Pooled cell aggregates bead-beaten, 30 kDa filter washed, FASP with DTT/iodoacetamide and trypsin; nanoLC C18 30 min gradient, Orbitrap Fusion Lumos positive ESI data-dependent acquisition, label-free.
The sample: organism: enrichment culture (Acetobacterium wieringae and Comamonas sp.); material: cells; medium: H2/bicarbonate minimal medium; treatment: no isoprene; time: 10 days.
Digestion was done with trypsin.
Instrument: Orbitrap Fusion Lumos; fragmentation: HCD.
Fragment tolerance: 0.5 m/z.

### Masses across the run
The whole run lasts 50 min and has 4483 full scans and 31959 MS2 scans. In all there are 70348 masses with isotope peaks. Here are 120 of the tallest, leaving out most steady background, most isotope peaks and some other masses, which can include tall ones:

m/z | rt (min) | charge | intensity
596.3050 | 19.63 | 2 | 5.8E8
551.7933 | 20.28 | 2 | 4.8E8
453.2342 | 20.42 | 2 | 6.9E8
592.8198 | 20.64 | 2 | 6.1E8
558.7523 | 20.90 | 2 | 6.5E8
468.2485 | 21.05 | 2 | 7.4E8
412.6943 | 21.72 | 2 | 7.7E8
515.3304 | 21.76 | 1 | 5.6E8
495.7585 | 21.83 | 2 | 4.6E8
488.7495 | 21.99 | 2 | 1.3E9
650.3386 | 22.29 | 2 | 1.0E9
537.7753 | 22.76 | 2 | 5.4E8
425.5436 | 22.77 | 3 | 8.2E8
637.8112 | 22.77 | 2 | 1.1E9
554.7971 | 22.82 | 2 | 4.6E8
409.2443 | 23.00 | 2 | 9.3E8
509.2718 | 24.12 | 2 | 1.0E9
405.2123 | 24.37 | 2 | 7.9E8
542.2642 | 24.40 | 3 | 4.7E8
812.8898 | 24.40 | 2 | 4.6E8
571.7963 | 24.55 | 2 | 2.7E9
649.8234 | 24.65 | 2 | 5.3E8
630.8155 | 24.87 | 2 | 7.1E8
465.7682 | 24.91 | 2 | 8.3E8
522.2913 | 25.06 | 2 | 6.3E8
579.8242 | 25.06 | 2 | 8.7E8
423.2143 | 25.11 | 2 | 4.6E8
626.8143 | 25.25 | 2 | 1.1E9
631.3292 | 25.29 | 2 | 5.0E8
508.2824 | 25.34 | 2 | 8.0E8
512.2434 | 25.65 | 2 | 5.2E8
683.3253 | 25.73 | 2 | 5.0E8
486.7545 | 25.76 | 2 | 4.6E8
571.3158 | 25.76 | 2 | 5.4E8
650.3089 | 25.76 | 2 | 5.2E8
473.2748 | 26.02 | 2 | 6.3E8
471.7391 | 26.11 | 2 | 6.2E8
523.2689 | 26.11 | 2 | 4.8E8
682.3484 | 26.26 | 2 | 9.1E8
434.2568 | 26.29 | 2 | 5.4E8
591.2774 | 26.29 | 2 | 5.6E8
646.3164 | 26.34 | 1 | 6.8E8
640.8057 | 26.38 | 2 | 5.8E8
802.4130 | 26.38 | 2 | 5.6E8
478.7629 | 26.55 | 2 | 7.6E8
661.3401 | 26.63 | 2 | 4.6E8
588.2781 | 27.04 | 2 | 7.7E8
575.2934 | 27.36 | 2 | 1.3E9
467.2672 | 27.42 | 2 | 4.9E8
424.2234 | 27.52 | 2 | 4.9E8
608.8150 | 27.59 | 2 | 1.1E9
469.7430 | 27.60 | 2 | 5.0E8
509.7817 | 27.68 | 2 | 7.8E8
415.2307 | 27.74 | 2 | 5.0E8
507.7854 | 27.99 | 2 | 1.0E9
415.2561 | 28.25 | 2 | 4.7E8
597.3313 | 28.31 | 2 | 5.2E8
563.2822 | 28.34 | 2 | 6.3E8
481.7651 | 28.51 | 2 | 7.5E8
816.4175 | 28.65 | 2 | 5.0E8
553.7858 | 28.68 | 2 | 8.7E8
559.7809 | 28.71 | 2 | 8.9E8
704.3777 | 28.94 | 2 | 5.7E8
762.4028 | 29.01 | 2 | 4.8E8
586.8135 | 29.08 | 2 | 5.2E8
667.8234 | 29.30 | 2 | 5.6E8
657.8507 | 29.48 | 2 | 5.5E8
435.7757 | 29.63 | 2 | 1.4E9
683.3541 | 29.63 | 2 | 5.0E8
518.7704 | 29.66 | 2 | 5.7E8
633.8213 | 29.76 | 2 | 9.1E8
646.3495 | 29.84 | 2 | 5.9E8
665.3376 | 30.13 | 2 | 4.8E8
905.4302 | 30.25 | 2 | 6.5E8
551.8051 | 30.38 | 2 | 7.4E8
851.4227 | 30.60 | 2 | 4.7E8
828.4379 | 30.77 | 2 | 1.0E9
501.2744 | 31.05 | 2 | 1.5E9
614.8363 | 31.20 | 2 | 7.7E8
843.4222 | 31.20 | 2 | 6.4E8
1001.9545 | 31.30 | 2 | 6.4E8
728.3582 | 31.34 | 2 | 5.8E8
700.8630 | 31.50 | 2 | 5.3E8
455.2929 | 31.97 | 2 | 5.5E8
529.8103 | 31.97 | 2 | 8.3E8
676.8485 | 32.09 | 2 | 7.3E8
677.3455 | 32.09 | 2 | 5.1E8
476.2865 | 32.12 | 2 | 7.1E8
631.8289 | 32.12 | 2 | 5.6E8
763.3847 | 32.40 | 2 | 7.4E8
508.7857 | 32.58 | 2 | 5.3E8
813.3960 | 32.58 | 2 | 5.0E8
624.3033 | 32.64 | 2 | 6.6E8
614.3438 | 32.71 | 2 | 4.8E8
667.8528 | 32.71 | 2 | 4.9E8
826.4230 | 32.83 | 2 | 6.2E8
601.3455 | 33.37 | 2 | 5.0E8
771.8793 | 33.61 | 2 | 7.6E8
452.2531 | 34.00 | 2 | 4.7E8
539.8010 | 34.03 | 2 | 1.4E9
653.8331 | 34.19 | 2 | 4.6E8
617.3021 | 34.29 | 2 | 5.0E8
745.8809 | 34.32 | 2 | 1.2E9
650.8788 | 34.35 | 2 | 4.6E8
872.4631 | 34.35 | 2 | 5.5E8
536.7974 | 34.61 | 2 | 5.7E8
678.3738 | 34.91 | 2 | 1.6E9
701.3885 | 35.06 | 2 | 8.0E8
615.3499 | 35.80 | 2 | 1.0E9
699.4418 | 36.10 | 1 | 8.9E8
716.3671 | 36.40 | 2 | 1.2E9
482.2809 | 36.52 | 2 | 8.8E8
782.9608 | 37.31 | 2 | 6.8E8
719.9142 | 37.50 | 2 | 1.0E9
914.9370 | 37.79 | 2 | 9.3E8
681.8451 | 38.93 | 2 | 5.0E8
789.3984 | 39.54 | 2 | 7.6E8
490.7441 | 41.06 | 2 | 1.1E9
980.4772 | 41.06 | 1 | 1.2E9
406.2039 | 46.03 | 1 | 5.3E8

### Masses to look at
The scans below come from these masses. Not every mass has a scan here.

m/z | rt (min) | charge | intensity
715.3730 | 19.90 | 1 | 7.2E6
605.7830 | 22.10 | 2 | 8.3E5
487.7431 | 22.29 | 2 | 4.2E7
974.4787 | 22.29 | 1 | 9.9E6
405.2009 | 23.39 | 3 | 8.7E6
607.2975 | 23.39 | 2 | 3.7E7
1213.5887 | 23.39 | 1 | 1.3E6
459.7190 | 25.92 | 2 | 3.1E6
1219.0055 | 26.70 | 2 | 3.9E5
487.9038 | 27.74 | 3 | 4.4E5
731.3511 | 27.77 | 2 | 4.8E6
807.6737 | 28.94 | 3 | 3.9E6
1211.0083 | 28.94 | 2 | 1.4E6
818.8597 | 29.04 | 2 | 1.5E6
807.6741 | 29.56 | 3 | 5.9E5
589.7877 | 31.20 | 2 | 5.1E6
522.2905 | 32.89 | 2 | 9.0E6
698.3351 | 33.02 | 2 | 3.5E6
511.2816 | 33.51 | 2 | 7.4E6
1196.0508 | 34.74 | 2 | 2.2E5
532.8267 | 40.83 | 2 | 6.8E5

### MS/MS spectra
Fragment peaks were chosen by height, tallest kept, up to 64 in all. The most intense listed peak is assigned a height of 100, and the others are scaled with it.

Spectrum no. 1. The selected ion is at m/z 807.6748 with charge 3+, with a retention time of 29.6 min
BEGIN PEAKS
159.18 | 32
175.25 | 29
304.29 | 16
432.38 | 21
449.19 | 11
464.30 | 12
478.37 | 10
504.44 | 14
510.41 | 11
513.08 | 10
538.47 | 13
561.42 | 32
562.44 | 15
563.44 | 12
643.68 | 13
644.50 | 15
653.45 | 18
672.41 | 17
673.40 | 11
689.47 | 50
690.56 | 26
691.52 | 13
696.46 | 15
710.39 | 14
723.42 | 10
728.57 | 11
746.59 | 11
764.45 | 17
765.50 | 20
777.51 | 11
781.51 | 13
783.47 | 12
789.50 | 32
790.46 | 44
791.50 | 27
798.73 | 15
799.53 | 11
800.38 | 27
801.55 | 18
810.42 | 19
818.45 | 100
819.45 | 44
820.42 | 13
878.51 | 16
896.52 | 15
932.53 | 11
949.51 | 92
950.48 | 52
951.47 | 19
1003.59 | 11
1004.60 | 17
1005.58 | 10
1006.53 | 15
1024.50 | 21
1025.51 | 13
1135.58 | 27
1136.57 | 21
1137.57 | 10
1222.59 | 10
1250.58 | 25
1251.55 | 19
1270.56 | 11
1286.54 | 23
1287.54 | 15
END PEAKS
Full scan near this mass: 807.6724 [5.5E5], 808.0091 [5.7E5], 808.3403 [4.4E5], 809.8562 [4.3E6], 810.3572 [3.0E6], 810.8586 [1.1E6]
Best candidate: IGETHDGVSQM[Oxidation]DWMEQEQER - confident
Ions assigned:
159.18 → Imm-W
175.25 → y1
304.29 → y2
432.38 → y3
513.08 → b10²⁺
538.47 → b5
561.42 → y4
562.44 → y4+i
653.45 → b6
672.41 → y5-NH3
689.47 → y5
690.56 → y5+i
710.39 → b7
781.51 → a8
800.38 → y6-H2O
801.55 → y6-H2O+i
818.45 → y6
819.45 → y6+i
878.51 → b9-H2O
896.52 → b9
932.53 → y7-NH3
949.51 → y7
950.48 → y7+i
1006.53 → b10-H2O
1024.50 → b10
1025.51 → b10+i
1135.58 → y8
1136.57 → y8+i
1250.58 → y9
1251.55 → y9+i
1286.54 → b12
1287.54 → b12+i

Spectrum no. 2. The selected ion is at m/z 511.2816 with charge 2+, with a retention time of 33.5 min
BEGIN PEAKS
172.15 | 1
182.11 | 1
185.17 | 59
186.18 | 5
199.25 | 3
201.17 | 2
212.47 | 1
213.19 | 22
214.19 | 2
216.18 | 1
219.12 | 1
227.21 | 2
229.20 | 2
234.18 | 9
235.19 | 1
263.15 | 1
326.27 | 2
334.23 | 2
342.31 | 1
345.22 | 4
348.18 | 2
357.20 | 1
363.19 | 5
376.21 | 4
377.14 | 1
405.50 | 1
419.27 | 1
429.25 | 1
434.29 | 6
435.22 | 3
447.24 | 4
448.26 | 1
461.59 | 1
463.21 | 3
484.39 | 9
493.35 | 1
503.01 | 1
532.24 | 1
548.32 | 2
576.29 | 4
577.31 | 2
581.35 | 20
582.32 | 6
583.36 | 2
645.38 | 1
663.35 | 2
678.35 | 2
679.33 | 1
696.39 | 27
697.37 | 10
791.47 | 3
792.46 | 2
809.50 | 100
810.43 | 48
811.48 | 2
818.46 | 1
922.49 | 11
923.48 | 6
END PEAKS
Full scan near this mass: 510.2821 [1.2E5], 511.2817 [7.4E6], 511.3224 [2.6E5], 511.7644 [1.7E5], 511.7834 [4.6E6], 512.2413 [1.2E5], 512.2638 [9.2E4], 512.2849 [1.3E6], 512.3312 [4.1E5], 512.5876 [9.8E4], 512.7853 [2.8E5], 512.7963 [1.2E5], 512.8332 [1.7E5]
Best candidate: VILDFAESK - confident
Ions assigned:
185.17 → a2
213.19 → b2
234.18 → y2
345.22 → y3-H2O
363.19 → y3
434.29 → y4
581.35 → y5
582.32 → y5+i
696.39 → y6
697.37 → y6+i
791.47 → y7-H2O
809.50 → y7
810.43 → y7+i
922.49 → y8
923.48 → y8+i

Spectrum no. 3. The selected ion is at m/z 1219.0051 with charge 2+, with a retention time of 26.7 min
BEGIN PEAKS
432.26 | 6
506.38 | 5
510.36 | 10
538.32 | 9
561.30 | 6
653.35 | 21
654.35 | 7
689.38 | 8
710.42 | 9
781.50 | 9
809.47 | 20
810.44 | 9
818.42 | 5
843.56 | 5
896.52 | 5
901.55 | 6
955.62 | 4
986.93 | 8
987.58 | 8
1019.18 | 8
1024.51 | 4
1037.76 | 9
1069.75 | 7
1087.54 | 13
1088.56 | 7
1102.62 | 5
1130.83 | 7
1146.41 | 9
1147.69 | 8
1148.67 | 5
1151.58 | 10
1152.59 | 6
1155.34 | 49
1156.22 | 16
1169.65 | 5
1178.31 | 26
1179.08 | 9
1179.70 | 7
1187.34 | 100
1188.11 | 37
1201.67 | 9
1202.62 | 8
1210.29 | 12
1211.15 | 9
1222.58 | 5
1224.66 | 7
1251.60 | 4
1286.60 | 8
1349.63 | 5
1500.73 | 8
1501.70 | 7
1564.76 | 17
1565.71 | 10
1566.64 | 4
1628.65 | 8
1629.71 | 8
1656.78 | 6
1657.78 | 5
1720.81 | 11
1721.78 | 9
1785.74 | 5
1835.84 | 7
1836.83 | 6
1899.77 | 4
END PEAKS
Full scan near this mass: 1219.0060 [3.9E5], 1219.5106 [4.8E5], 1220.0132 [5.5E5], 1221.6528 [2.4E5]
Relative to scan 1, the neutral mass is about 15.99 Da heavier. Recurring here: scan 1's b7, b9, b10, b12, y3, y4, y5 and y6. Shifted by that mass: scan 1's y8 to 1151.58.
Best candidate: IGETHDGVSQM[Oxidation]DWM[Oxidation]EQEQER - confident
Ions assigned:
432.26 → y3
510.36 → a5
538.32 → b5
561.30 → y4
653.35 → b6
654.35 → b6+i
689.38 → y5
710.42 → b7
781.50 → a8
809.47 → b8
810.44 → b8+i
818.42 → y6
896.52 → b9
1019.18 → y16²⁺
1024.51 → b10
1069.75 → y17²⁺
1151.58 → y8
1152.59 → y8+i
1210.29 → prec-H2O²⁺
1286.60 → b12
1628.65 → y12
1629.71 → y12+i
1720.81 → a15
1899.77 → y15

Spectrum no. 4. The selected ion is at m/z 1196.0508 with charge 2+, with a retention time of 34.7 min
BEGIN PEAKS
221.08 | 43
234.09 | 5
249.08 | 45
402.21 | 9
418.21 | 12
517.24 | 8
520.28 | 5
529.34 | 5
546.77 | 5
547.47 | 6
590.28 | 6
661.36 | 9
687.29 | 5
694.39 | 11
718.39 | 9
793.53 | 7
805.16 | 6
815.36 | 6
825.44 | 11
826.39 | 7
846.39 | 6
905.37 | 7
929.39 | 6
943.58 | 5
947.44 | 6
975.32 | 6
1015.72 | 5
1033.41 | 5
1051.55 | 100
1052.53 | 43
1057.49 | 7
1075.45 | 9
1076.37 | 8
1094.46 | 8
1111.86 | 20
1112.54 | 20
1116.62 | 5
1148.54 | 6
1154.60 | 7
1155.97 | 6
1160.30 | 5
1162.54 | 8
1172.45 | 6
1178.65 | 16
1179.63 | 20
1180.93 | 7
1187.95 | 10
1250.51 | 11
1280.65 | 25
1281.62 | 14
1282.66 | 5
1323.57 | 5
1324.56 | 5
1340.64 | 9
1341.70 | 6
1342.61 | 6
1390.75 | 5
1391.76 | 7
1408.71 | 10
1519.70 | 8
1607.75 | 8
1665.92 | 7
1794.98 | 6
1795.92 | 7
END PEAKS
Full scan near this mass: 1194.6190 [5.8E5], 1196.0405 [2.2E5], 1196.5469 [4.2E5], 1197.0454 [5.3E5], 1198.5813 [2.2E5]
Best candidate: none found

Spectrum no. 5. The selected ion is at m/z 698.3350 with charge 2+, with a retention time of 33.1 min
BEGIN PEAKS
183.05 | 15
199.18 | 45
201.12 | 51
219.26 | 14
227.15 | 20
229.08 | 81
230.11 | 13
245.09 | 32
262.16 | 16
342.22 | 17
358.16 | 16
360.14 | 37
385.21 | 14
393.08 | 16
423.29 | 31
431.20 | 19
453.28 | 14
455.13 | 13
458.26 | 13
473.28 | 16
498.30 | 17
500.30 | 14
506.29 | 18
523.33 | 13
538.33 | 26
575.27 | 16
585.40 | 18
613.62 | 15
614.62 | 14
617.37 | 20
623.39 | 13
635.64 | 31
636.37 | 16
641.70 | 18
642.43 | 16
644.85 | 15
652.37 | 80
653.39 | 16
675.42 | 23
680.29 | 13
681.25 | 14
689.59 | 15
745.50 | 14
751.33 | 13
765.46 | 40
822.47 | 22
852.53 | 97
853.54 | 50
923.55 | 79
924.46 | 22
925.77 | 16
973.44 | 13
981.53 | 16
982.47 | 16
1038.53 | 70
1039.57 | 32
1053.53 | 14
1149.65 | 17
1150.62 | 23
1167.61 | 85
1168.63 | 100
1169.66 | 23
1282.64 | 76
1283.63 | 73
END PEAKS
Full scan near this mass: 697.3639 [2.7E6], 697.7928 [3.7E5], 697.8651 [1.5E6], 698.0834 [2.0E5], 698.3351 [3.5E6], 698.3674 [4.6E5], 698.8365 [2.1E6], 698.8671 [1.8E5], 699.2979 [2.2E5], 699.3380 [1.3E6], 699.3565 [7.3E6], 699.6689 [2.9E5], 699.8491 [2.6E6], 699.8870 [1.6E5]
Best candidate: IDEDASINDYLK - confident
Ions assigned:
201.12 → a2
229.08 → b2
358.16 → b3
423.29 → y3
455.13 → b4-H2O
473.28 → b4
538.33 → y4
652.37 → y5
653.39 → y5+i
689.59 → prec-H2O²⁺
765.46 → y6
852.53 → y7
853.54 → y7+i
923.55 → y8
924.46 → y8+i
973.44 → b9
1038.53 → y9
1039.57 → y9+i
1167.61 → y10
1282.64 → y11
1283.63 → y11+i

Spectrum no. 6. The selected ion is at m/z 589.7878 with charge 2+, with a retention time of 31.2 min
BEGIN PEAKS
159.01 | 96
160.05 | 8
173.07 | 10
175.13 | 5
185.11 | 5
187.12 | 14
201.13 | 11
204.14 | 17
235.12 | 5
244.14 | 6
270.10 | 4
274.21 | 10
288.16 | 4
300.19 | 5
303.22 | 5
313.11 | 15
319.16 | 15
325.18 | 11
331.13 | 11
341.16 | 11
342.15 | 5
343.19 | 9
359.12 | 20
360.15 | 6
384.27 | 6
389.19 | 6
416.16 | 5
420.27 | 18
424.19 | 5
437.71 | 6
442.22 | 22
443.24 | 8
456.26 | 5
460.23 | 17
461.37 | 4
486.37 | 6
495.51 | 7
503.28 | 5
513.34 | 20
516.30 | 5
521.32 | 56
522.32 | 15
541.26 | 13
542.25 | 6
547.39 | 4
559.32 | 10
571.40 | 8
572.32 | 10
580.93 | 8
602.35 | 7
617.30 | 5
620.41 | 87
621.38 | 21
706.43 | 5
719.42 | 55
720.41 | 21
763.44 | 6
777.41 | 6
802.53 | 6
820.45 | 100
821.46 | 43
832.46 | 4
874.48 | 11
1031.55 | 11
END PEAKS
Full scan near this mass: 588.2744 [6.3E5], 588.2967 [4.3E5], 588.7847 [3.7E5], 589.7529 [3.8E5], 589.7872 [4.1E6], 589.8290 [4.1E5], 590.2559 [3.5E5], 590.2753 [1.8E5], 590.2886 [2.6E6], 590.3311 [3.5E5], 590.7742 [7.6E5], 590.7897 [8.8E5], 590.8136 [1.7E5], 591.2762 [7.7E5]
Best candidate: DGWTVVTTDGK - confident
Ions assigned:
159.01 → Imm-W
173.07 → b2
187.12 → y2-NH3
204.14 → y2
319.16 → y3
331.13 → a3
341.16 → b3-H2O
359.12 → b3
360.15 → b3+i
420.27 → y4
442.22 → b4-H2O
443.24 → b4-H2O+i
460.23 → b4
461.37 → b4+i
503.28 → y5-H2O
521.32 → y5
522.32 → y5+i
541.26 → b5-H2O
542.25 → b5-H2O+i
559.32 → b5
580.93 → prec-H2O²⁺
602.35 → y6-H2O
620.41 → y6
621.38 → y6+i
719.42 → y7
720.41 → y7+i
802.53 → y8-H2O
820.45 → y8
821.46 → y8+i
832.46 → a8

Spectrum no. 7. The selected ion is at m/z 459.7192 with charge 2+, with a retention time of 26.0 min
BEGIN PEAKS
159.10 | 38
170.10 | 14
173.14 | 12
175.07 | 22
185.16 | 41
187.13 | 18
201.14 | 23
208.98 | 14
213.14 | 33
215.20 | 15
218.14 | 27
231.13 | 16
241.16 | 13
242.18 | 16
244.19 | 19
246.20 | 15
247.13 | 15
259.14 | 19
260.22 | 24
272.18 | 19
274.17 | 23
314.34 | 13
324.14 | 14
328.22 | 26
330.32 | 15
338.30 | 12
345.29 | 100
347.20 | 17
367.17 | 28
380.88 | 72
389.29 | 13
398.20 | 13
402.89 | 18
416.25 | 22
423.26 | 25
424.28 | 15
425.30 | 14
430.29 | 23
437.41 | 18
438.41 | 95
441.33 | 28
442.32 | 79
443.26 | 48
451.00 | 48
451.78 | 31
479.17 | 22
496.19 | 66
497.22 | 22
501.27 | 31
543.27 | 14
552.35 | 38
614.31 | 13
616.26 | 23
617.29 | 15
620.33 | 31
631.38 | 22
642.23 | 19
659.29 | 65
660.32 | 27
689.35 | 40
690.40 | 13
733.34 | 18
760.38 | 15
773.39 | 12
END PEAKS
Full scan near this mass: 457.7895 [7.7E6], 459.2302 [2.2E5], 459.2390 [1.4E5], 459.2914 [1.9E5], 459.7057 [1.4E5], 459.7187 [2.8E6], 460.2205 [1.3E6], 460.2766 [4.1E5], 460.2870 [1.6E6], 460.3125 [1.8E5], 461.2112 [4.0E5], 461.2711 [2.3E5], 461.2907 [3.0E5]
Best candidate: [Carbamyl]-DAHEYLK - fairly confident
Ions assigned:
159.10 → b1
242.18 → y2-H2O
260.22 → y2
345.29 → y5²⁺
367.17 → b3
380.88 → y6²⁺
423.26 → y3
451.00 → prec-H2O²⁺
496.19 → b4
497.22 → b4+i
552.35 → y4
659.29 → b5
660.32 → b5+i
689.35 → y5
690.40 → y5+i
760.38 → y6

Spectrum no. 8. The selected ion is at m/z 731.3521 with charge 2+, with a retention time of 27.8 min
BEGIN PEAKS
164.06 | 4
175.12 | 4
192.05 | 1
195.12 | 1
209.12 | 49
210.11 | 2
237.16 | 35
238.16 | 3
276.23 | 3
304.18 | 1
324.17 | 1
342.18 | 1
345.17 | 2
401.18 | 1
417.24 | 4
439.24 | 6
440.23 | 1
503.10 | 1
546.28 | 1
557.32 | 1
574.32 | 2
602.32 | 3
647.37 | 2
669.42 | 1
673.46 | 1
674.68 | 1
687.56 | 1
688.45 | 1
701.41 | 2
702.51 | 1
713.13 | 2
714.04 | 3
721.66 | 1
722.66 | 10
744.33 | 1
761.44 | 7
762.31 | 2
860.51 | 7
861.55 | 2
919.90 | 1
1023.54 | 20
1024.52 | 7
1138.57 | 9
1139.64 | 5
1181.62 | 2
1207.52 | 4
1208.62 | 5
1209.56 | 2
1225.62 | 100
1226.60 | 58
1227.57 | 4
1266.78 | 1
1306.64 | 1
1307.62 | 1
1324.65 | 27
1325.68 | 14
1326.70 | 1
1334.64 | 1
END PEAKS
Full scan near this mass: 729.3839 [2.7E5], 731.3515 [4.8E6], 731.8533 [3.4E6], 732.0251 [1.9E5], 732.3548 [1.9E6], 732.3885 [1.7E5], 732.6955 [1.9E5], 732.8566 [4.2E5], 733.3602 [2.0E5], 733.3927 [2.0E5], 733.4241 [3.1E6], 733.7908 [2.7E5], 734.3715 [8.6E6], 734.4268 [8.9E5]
Best candidate: HVSDYVNTELER - confident
Ions assigned:
175.12 → y1
209.12 → a2
237.16 → b2
304.18 → y2
417.24 → y3
439.24 → b4
440.23 → b4+i
546.28 → y4
602.32 → b5
647.37 → y5
701.41 → b6
702.51 → b6+i
722.66 → prec-H2O²⁺
761.44 → y6
762.31 → y6+i
860.51 → y7
861.55 → y7+i
1023.54 → y8
1024.52 → y8+i
1138.57 → y9
1139.64 → y9+i
1207.52 → y10-H2O
1208.62 → y10-NH3
1209.56 → y10-NH3+i
1225.62 → y10
1226.60 → y10+i
1324.65 → y11
1325.68 → y11+i

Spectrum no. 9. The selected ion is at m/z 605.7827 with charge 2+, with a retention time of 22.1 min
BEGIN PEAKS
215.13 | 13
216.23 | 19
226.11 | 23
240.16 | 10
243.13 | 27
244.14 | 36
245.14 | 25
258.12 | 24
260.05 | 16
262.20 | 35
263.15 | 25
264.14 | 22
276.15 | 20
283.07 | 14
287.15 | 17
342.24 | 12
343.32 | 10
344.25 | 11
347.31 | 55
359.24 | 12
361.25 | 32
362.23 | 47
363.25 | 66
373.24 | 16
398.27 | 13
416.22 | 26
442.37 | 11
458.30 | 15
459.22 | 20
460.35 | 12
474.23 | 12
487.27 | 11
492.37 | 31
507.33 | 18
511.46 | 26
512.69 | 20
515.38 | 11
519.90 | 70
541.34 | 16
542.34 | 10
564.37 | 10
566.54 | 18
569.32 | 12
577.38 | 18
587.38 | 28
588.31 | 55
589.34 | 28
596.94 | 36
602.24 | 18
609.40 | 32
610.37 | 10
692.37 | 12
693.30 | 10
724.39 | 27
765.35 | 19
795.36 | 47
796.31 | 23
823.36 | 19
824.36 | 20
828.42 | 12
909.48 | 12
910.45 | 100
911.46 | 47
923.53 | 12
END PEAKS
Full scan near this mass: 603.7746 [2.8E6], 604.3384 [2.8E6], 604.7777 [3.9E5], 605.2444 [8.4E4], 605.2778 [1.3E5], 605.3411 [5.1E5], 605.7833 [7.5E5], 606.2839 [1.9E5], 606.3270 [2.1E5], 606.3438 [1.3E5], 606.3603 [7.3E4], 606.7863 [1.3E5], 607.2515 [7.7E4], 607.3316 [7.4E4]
Best candidate: GDKDADYVAEK - confident
Ions assigned:
244.14 → b5²⁺
276.15 → y2
347.31 → y3
398.27 → b4-H2O or y7²⁺
416.22 → b4
487.27 → b5
519.90 → y9²⁺
577.38 → y10²⁺
596.94 → prec-H2O²⁺
602.24 → b6
609.40 → y5
610.37 → y5+i
724.39 → y6
765.35 → b7
795.36 → y7
796.31 → y7+i
910.45 → y8
911.46 → y8+i

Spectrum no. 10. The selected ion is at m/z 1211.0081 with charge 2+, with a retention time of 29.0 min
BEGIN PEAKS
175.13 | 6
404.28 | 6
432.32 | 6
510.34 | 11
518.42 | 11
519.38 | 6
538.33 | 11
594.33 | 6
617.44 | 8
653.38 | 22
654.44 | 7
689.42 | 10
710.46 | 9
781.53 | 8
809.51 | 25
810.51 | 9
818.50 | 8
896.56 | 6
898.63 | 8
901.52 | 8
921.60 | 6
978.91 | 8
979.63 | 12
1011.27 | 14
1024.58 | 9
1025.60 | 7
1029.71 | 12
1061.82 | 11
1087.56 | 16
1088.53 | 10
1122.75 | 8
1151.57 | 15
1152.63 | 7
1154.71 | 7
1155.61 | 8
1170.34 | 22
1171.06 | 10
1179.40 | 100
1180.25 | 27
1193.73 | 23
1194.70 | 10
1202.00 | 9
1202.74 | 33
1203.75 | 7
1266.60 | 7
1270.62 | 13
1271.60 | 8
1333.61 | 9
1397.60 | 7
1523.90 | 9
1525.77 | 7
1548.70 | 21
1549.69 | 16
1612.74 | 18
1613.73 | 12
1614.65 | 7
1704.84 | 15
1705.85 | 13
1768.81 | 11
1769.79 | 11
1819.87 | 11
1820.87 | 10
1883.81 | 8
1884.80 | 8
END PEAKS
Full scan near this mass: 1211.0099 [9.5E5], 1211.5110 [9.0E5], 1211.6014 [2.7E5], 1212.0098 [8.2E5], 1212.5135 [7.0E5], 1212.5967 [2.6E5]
The same neutral mass as scan 1, in a different charge state. A modification may sit on another residue here, which would move the fragments between the two sites. The peaks in common include scan 1's b6, b7, b9, b10, y1, y3, y5 and y6.
Best candidate: IGETHDGVSQMDWM[Oxidation]EQEQER - confident
Ions assigned:
175.13 → y1
432.32 → y3
510.34 → a5
538.33 → b5
653.38 → b6
654.44 → b6+i
689.42 → y5
710.46 → b7
781.53 → a8
809.51 → b8
810.51 → b8+i
818.50 → y6
896.56 → b9
1011.27 → y16²⁺
1024.58 → b10
1025.60 → b10+i
1061.82 → y17²⁺
1151.57 → y8
1152.63 → y8+i
1154.71 → y19²⁺
1155.61 → b11
1202.00 → prec-H2O²⁺
1266.60 → y9
1270.62 → b12
1271.60 → b12+i
1397.60 → y10
1525.77 → y11
1612.74 → y12
1613.73 → y12+i
1768.81 → y14
1769.79 → y14+i
1883.81 → y15
1884.80 → y15+i

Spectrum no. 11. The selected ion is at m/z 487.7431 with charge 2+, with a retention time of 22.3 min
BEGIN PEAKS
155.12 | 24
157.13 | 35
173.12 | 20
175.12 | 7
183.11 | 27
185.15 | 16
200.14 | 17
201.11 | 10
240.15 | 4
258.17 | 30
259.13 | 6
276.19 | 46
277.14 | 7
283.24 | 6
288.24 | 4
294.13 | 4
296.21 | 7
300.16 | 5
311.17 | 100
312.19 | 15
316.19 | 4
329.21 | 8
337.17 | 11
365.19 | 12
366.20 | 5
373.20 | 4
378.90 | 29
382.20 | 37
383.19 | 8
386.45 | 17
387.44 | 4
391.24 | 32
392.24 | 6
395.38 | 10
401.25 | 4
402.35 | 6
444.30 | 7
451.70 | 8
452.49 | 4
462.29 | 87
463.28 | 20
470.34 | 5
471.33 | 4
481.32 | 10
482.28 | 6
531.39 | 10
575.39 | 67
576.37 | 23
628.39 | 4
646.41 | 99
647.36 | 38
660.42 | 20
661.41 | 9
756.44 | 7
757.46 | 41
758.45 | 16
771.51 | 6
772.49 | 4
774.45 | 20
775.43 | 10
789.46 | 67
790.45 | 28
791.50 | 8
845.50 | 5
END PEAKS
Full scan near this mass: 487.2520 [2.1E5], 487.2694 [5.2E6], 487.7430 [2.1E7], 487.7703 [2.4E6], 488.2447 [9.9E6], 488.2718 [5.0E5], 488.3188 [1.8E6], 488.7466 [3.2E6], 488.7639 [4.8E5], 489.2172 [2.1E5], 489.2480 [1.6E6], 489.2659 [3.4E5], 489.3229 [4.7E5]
Best candidate: EAQALADEK - confident
Ions assigned:
173.12 → a2
183.11 → b2-H2O
201.11 → b2
258.17 → y2-H2O
276.19 → y2
288.24 → y5²⁺
311.17 → b3-H2O
329.21 → b3
373.20 → y3-H2O
378.90 → y7-H2O²⁺
382.20 → b4-H2O
391.24 → y3
392.24 → y3+i
444.30 → y4-H2O
462.29 → y4
463.28 → y4+i
575.39 → y5
576.37 → y5+i
628.39 → y6-H2O
646.41 → y6
647.36 → y6+i
756.44 → y7-H2O
757.46 → y7-NH3
758.45 → y7-NH3+i
774.45 → y7
775.43 → y7+i
845.50 → y8

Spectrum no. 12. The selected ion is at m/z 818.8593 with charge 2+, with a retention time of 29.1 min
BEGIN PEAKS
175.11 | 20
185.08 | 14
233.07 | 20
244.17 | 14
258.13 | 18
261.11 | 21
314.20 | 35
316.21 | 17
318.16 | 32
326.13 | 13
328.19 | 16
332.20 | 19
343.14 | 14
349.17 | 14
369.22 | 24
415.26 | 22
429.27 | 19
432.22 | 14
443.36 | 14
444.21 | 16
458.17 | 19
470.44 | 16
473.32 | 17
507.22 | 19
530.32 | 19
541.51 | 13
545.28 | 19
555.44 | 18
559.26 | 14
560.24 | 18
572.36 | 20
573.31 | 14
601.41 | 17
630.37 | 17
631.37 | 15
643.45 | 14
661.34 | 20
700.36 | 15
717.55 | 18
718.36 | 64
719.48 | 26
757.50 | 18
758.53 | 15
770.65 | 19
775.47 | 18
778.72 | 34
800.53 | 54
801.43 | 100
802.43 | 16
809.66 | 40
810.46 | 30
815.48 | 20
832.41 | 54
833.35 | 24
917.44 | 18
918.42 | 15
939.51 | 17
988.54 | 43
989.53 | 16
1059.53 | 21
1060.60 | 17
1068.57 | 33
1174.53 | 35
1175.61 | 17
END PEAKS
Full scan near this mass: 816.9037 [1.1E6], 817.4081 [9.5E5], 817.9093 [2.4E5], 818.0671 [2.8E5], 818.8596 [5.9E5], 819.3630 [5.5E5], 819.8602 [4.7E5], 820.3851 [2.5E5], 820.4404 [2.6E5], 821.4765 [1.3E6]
Best candidate: EMAMDAGVNPNTMQK - confident
Ions assigned:
233.07 → a2
258.13 → y2-NH3
261.11 → b2
314.20 → b3-H2O
332.20 → b3
507.22 → y4
530.32 → y10²⁺
560.24 → b5-H2O
700.36 → y6-H2O
718.36 → y6
719.48 → y6+i
809.66 → prec-H2O²⁺
832.41 → y7
833.35 → y7+i
988.54 → y9
989.53 → y9+i
1059.53 → y10
1060.60 → y10+i
1174.53 → y11
1175.61 → y11+i

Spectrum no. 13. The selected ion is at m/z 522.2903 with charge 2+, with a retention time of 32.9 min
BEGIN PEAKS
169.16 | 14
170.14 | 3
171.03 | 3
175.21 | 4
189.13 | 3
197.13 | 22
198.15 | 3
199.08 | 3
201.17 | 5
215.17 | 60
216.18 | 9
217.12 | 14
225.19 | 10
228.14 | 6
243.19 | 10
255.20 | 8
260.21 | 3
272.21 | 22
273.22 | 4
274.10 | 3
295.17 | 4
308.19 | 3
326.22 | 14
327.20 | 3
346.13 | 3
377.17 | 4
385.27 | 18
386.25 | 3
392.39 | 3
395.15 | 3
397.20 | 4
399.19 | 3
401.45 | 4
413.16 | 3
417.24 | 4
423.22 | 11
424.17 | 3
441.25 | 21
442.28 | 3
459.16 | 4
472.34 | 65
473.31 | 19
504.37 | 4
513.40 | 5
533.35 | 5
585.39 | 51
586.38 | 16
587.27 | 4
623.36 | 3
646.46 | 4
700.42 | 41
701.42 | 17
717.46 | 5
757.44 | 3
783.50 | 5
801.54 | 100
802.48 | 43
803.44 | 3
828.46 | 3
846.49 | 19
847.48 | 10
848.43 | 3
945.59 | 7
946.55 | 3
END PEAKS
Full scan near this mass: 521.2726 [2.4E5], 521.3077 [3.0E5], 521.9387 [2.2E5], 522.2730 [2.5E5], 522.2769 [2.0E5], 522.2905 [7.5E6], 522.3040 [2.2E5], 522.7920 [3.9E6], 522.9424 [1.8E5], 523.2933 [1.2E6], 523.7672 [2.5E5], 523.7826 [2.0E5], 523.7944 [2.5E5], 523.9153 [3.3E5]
Best candidate: EITDLSLPR - confident
Ions assigned:
175.21 → y1
215.17 → a2
225.19 → b2-H2O
243.19 → b2
255.20 → y2-NH3
272.21 → y2
326.22 → b3-H2O
385.27 → y3
386.25 → y3+i
441.25 → b4-H2O
442.28 → b4-H2O+i
459.16 → b4
472.34 → y4
473.31 → y4+i
585.39 → y5
586.38 → y5+i
700.42 → y6
701.42 → y6+i
783.50 → y7-H2O
801.54 → y7
802.48 → y7+i

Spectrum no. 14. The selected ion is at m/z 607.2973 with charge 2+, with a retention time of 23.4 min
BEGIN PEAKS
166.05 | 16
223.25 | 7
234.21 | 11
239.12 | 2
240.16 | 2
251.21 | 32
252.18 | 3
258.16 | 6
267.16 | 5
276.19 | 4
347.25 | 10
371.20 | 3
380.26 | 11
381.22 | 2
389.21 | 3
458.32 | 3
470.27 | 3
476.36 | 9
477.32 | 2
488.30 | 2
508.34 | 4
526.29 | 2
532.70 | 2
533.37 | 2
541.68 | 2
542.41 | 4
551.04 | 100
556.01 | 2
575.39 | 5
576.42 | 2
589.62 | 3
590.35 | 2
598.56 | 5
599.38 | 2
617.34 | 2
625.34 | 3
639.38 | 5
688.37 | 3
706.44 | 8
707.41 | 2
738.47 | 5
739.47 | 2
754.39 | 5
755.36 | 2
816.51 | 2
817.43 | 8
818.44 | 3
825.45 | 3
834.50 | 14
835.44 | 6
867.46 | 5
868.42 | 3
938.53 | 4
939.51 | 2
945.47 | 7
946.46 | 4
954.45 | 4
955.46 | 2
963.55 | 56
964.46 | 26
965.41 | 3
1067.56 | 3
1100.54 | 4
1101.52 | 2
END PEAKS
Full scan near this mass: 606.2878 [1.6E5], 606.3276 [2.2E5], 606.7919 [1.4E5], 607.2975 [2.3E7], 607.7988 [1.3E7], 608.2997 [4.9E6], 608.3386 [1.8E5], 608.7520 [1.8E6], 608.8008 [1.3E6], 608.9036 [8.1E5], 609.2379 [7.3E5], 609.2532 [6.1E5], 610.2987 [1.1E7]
Best candidate: IHEQMVEAEK - confident
Ions assigned:
223.25 → a2
234.21 → b2-NH3
251.21 → b2
258.16 → y2-H2O
276.19 → y2
347.25 → y3
380.26 → b3
381.22 → b3+i
458.32 → y4-H2O
476.36 → y4
477.32 → y4+i
508.34 → b4
551.04 → y9²⁺
575.39 → y5
576.42 → y5+i
598.56 → prec-H2O²⁺
639.38 → b5
688.37 → y6-H2O
706.44 → y6
707.41 → y6+i
738.47 → b6
739.47 → b6+i
816.51 → y7-H2O
817.43 → y7-NH3
818.44 → y7-NH3+i
834.50 → y7
835.44 → y7+i
867.46 → b7
868.42 → b7+i
938.53 → b8
939.51 → b8+i
945.47 → y8-H2O
963.55 → y8
964.46 → y8+i
1067.56 → b9
1100.54 → y9
1101.52 → y9+i

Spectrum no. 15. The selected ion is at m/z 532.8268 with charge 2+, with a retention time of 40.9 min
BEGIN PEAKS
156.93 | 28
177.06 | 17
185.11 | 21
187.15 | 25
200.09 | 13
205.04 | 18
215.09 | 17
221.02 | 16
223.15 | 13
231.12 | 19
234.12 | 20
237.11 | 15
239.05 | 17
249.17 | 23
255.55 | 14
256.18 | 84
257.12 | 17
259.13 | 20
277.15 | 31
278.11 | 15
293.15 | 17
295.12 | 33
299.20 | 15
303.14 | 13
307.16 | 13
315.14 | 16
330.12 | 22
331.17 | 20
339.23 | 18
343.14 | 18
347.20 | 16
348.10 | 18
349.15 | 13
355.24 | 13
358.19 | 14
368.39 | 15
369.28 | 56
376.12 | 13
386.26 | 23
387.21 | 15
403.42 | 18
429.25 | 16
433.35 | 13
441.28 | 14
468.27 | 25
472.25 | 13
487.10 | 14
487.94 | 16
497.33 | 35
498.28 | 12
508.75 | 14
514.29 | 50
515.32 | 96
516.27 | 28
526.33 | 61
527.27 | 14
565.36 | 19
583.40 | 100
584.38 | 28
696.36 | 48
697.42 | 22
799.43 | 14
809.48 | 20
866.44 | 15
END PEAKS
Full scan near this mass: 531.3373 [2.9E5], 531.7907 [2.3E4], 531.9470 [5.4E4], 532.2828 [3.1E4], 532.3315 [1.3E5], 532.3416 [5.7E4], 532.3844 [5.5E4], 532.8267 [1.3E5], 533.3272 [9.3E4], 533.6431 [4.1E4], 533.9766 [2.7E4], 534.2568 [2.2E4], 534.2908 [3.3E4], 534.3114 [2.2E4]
Best candidate: ALALLDVPPR - confident
Ions assigned:
185.11 → b2
256.18 → b3
369.28 → b4 or y3
468.27 → y4
497.33 → y9²⁺
583.40 → y5
584.38 → y5+i
696.36 → y6
697.42 → y6+i
809.48 → y7

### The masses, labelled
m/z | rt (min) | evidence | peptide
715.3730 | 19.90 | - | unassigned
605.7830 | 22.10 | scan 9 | GDKDADYVAEK
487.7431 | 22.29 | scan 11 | EAQALADEK
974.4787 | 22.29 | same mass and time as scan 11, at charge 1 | EAQALADEK
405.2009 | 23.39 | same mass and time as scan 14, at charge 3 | IHEQMVEAEK
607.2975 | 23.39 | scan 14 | IHEQMVEAEK
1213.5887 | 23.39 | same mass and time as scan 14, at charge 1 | IHEQMVEAEK
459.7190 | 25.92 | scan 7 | [Carbamyl]-DAHEYLK
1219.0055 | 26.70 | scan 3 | IGETHDGVSQM[Oxidation]DWM[Oxidation]EQEQER
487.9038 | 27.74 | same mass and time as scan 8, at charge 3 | HVSDYVNTELER
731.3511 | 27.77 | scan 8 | HVSDYVNTELER
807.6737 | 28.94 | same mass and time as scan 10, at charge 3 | IGETHDGVSQMDWM[Oxidation]EQEQER
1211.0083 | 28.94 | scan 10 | IGETHDGVSQMDWM[Oxidation]EQEQER
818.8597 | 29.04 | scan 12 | EMAMDAGVNPNTMQK
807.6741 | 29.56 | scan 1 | IGETHDGVSQM[Oxidation]DWMEQEQER
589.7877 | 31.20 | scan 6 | DGWTVVTTDGK
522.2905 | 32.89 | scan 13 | EITDLSLPR
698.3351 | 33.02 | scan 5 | IDEDASINDYLK
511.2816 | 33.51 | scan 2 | VILDFAESK
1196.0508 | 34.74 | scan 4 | unassigned
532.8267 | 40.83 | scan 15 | ALALLDVPPR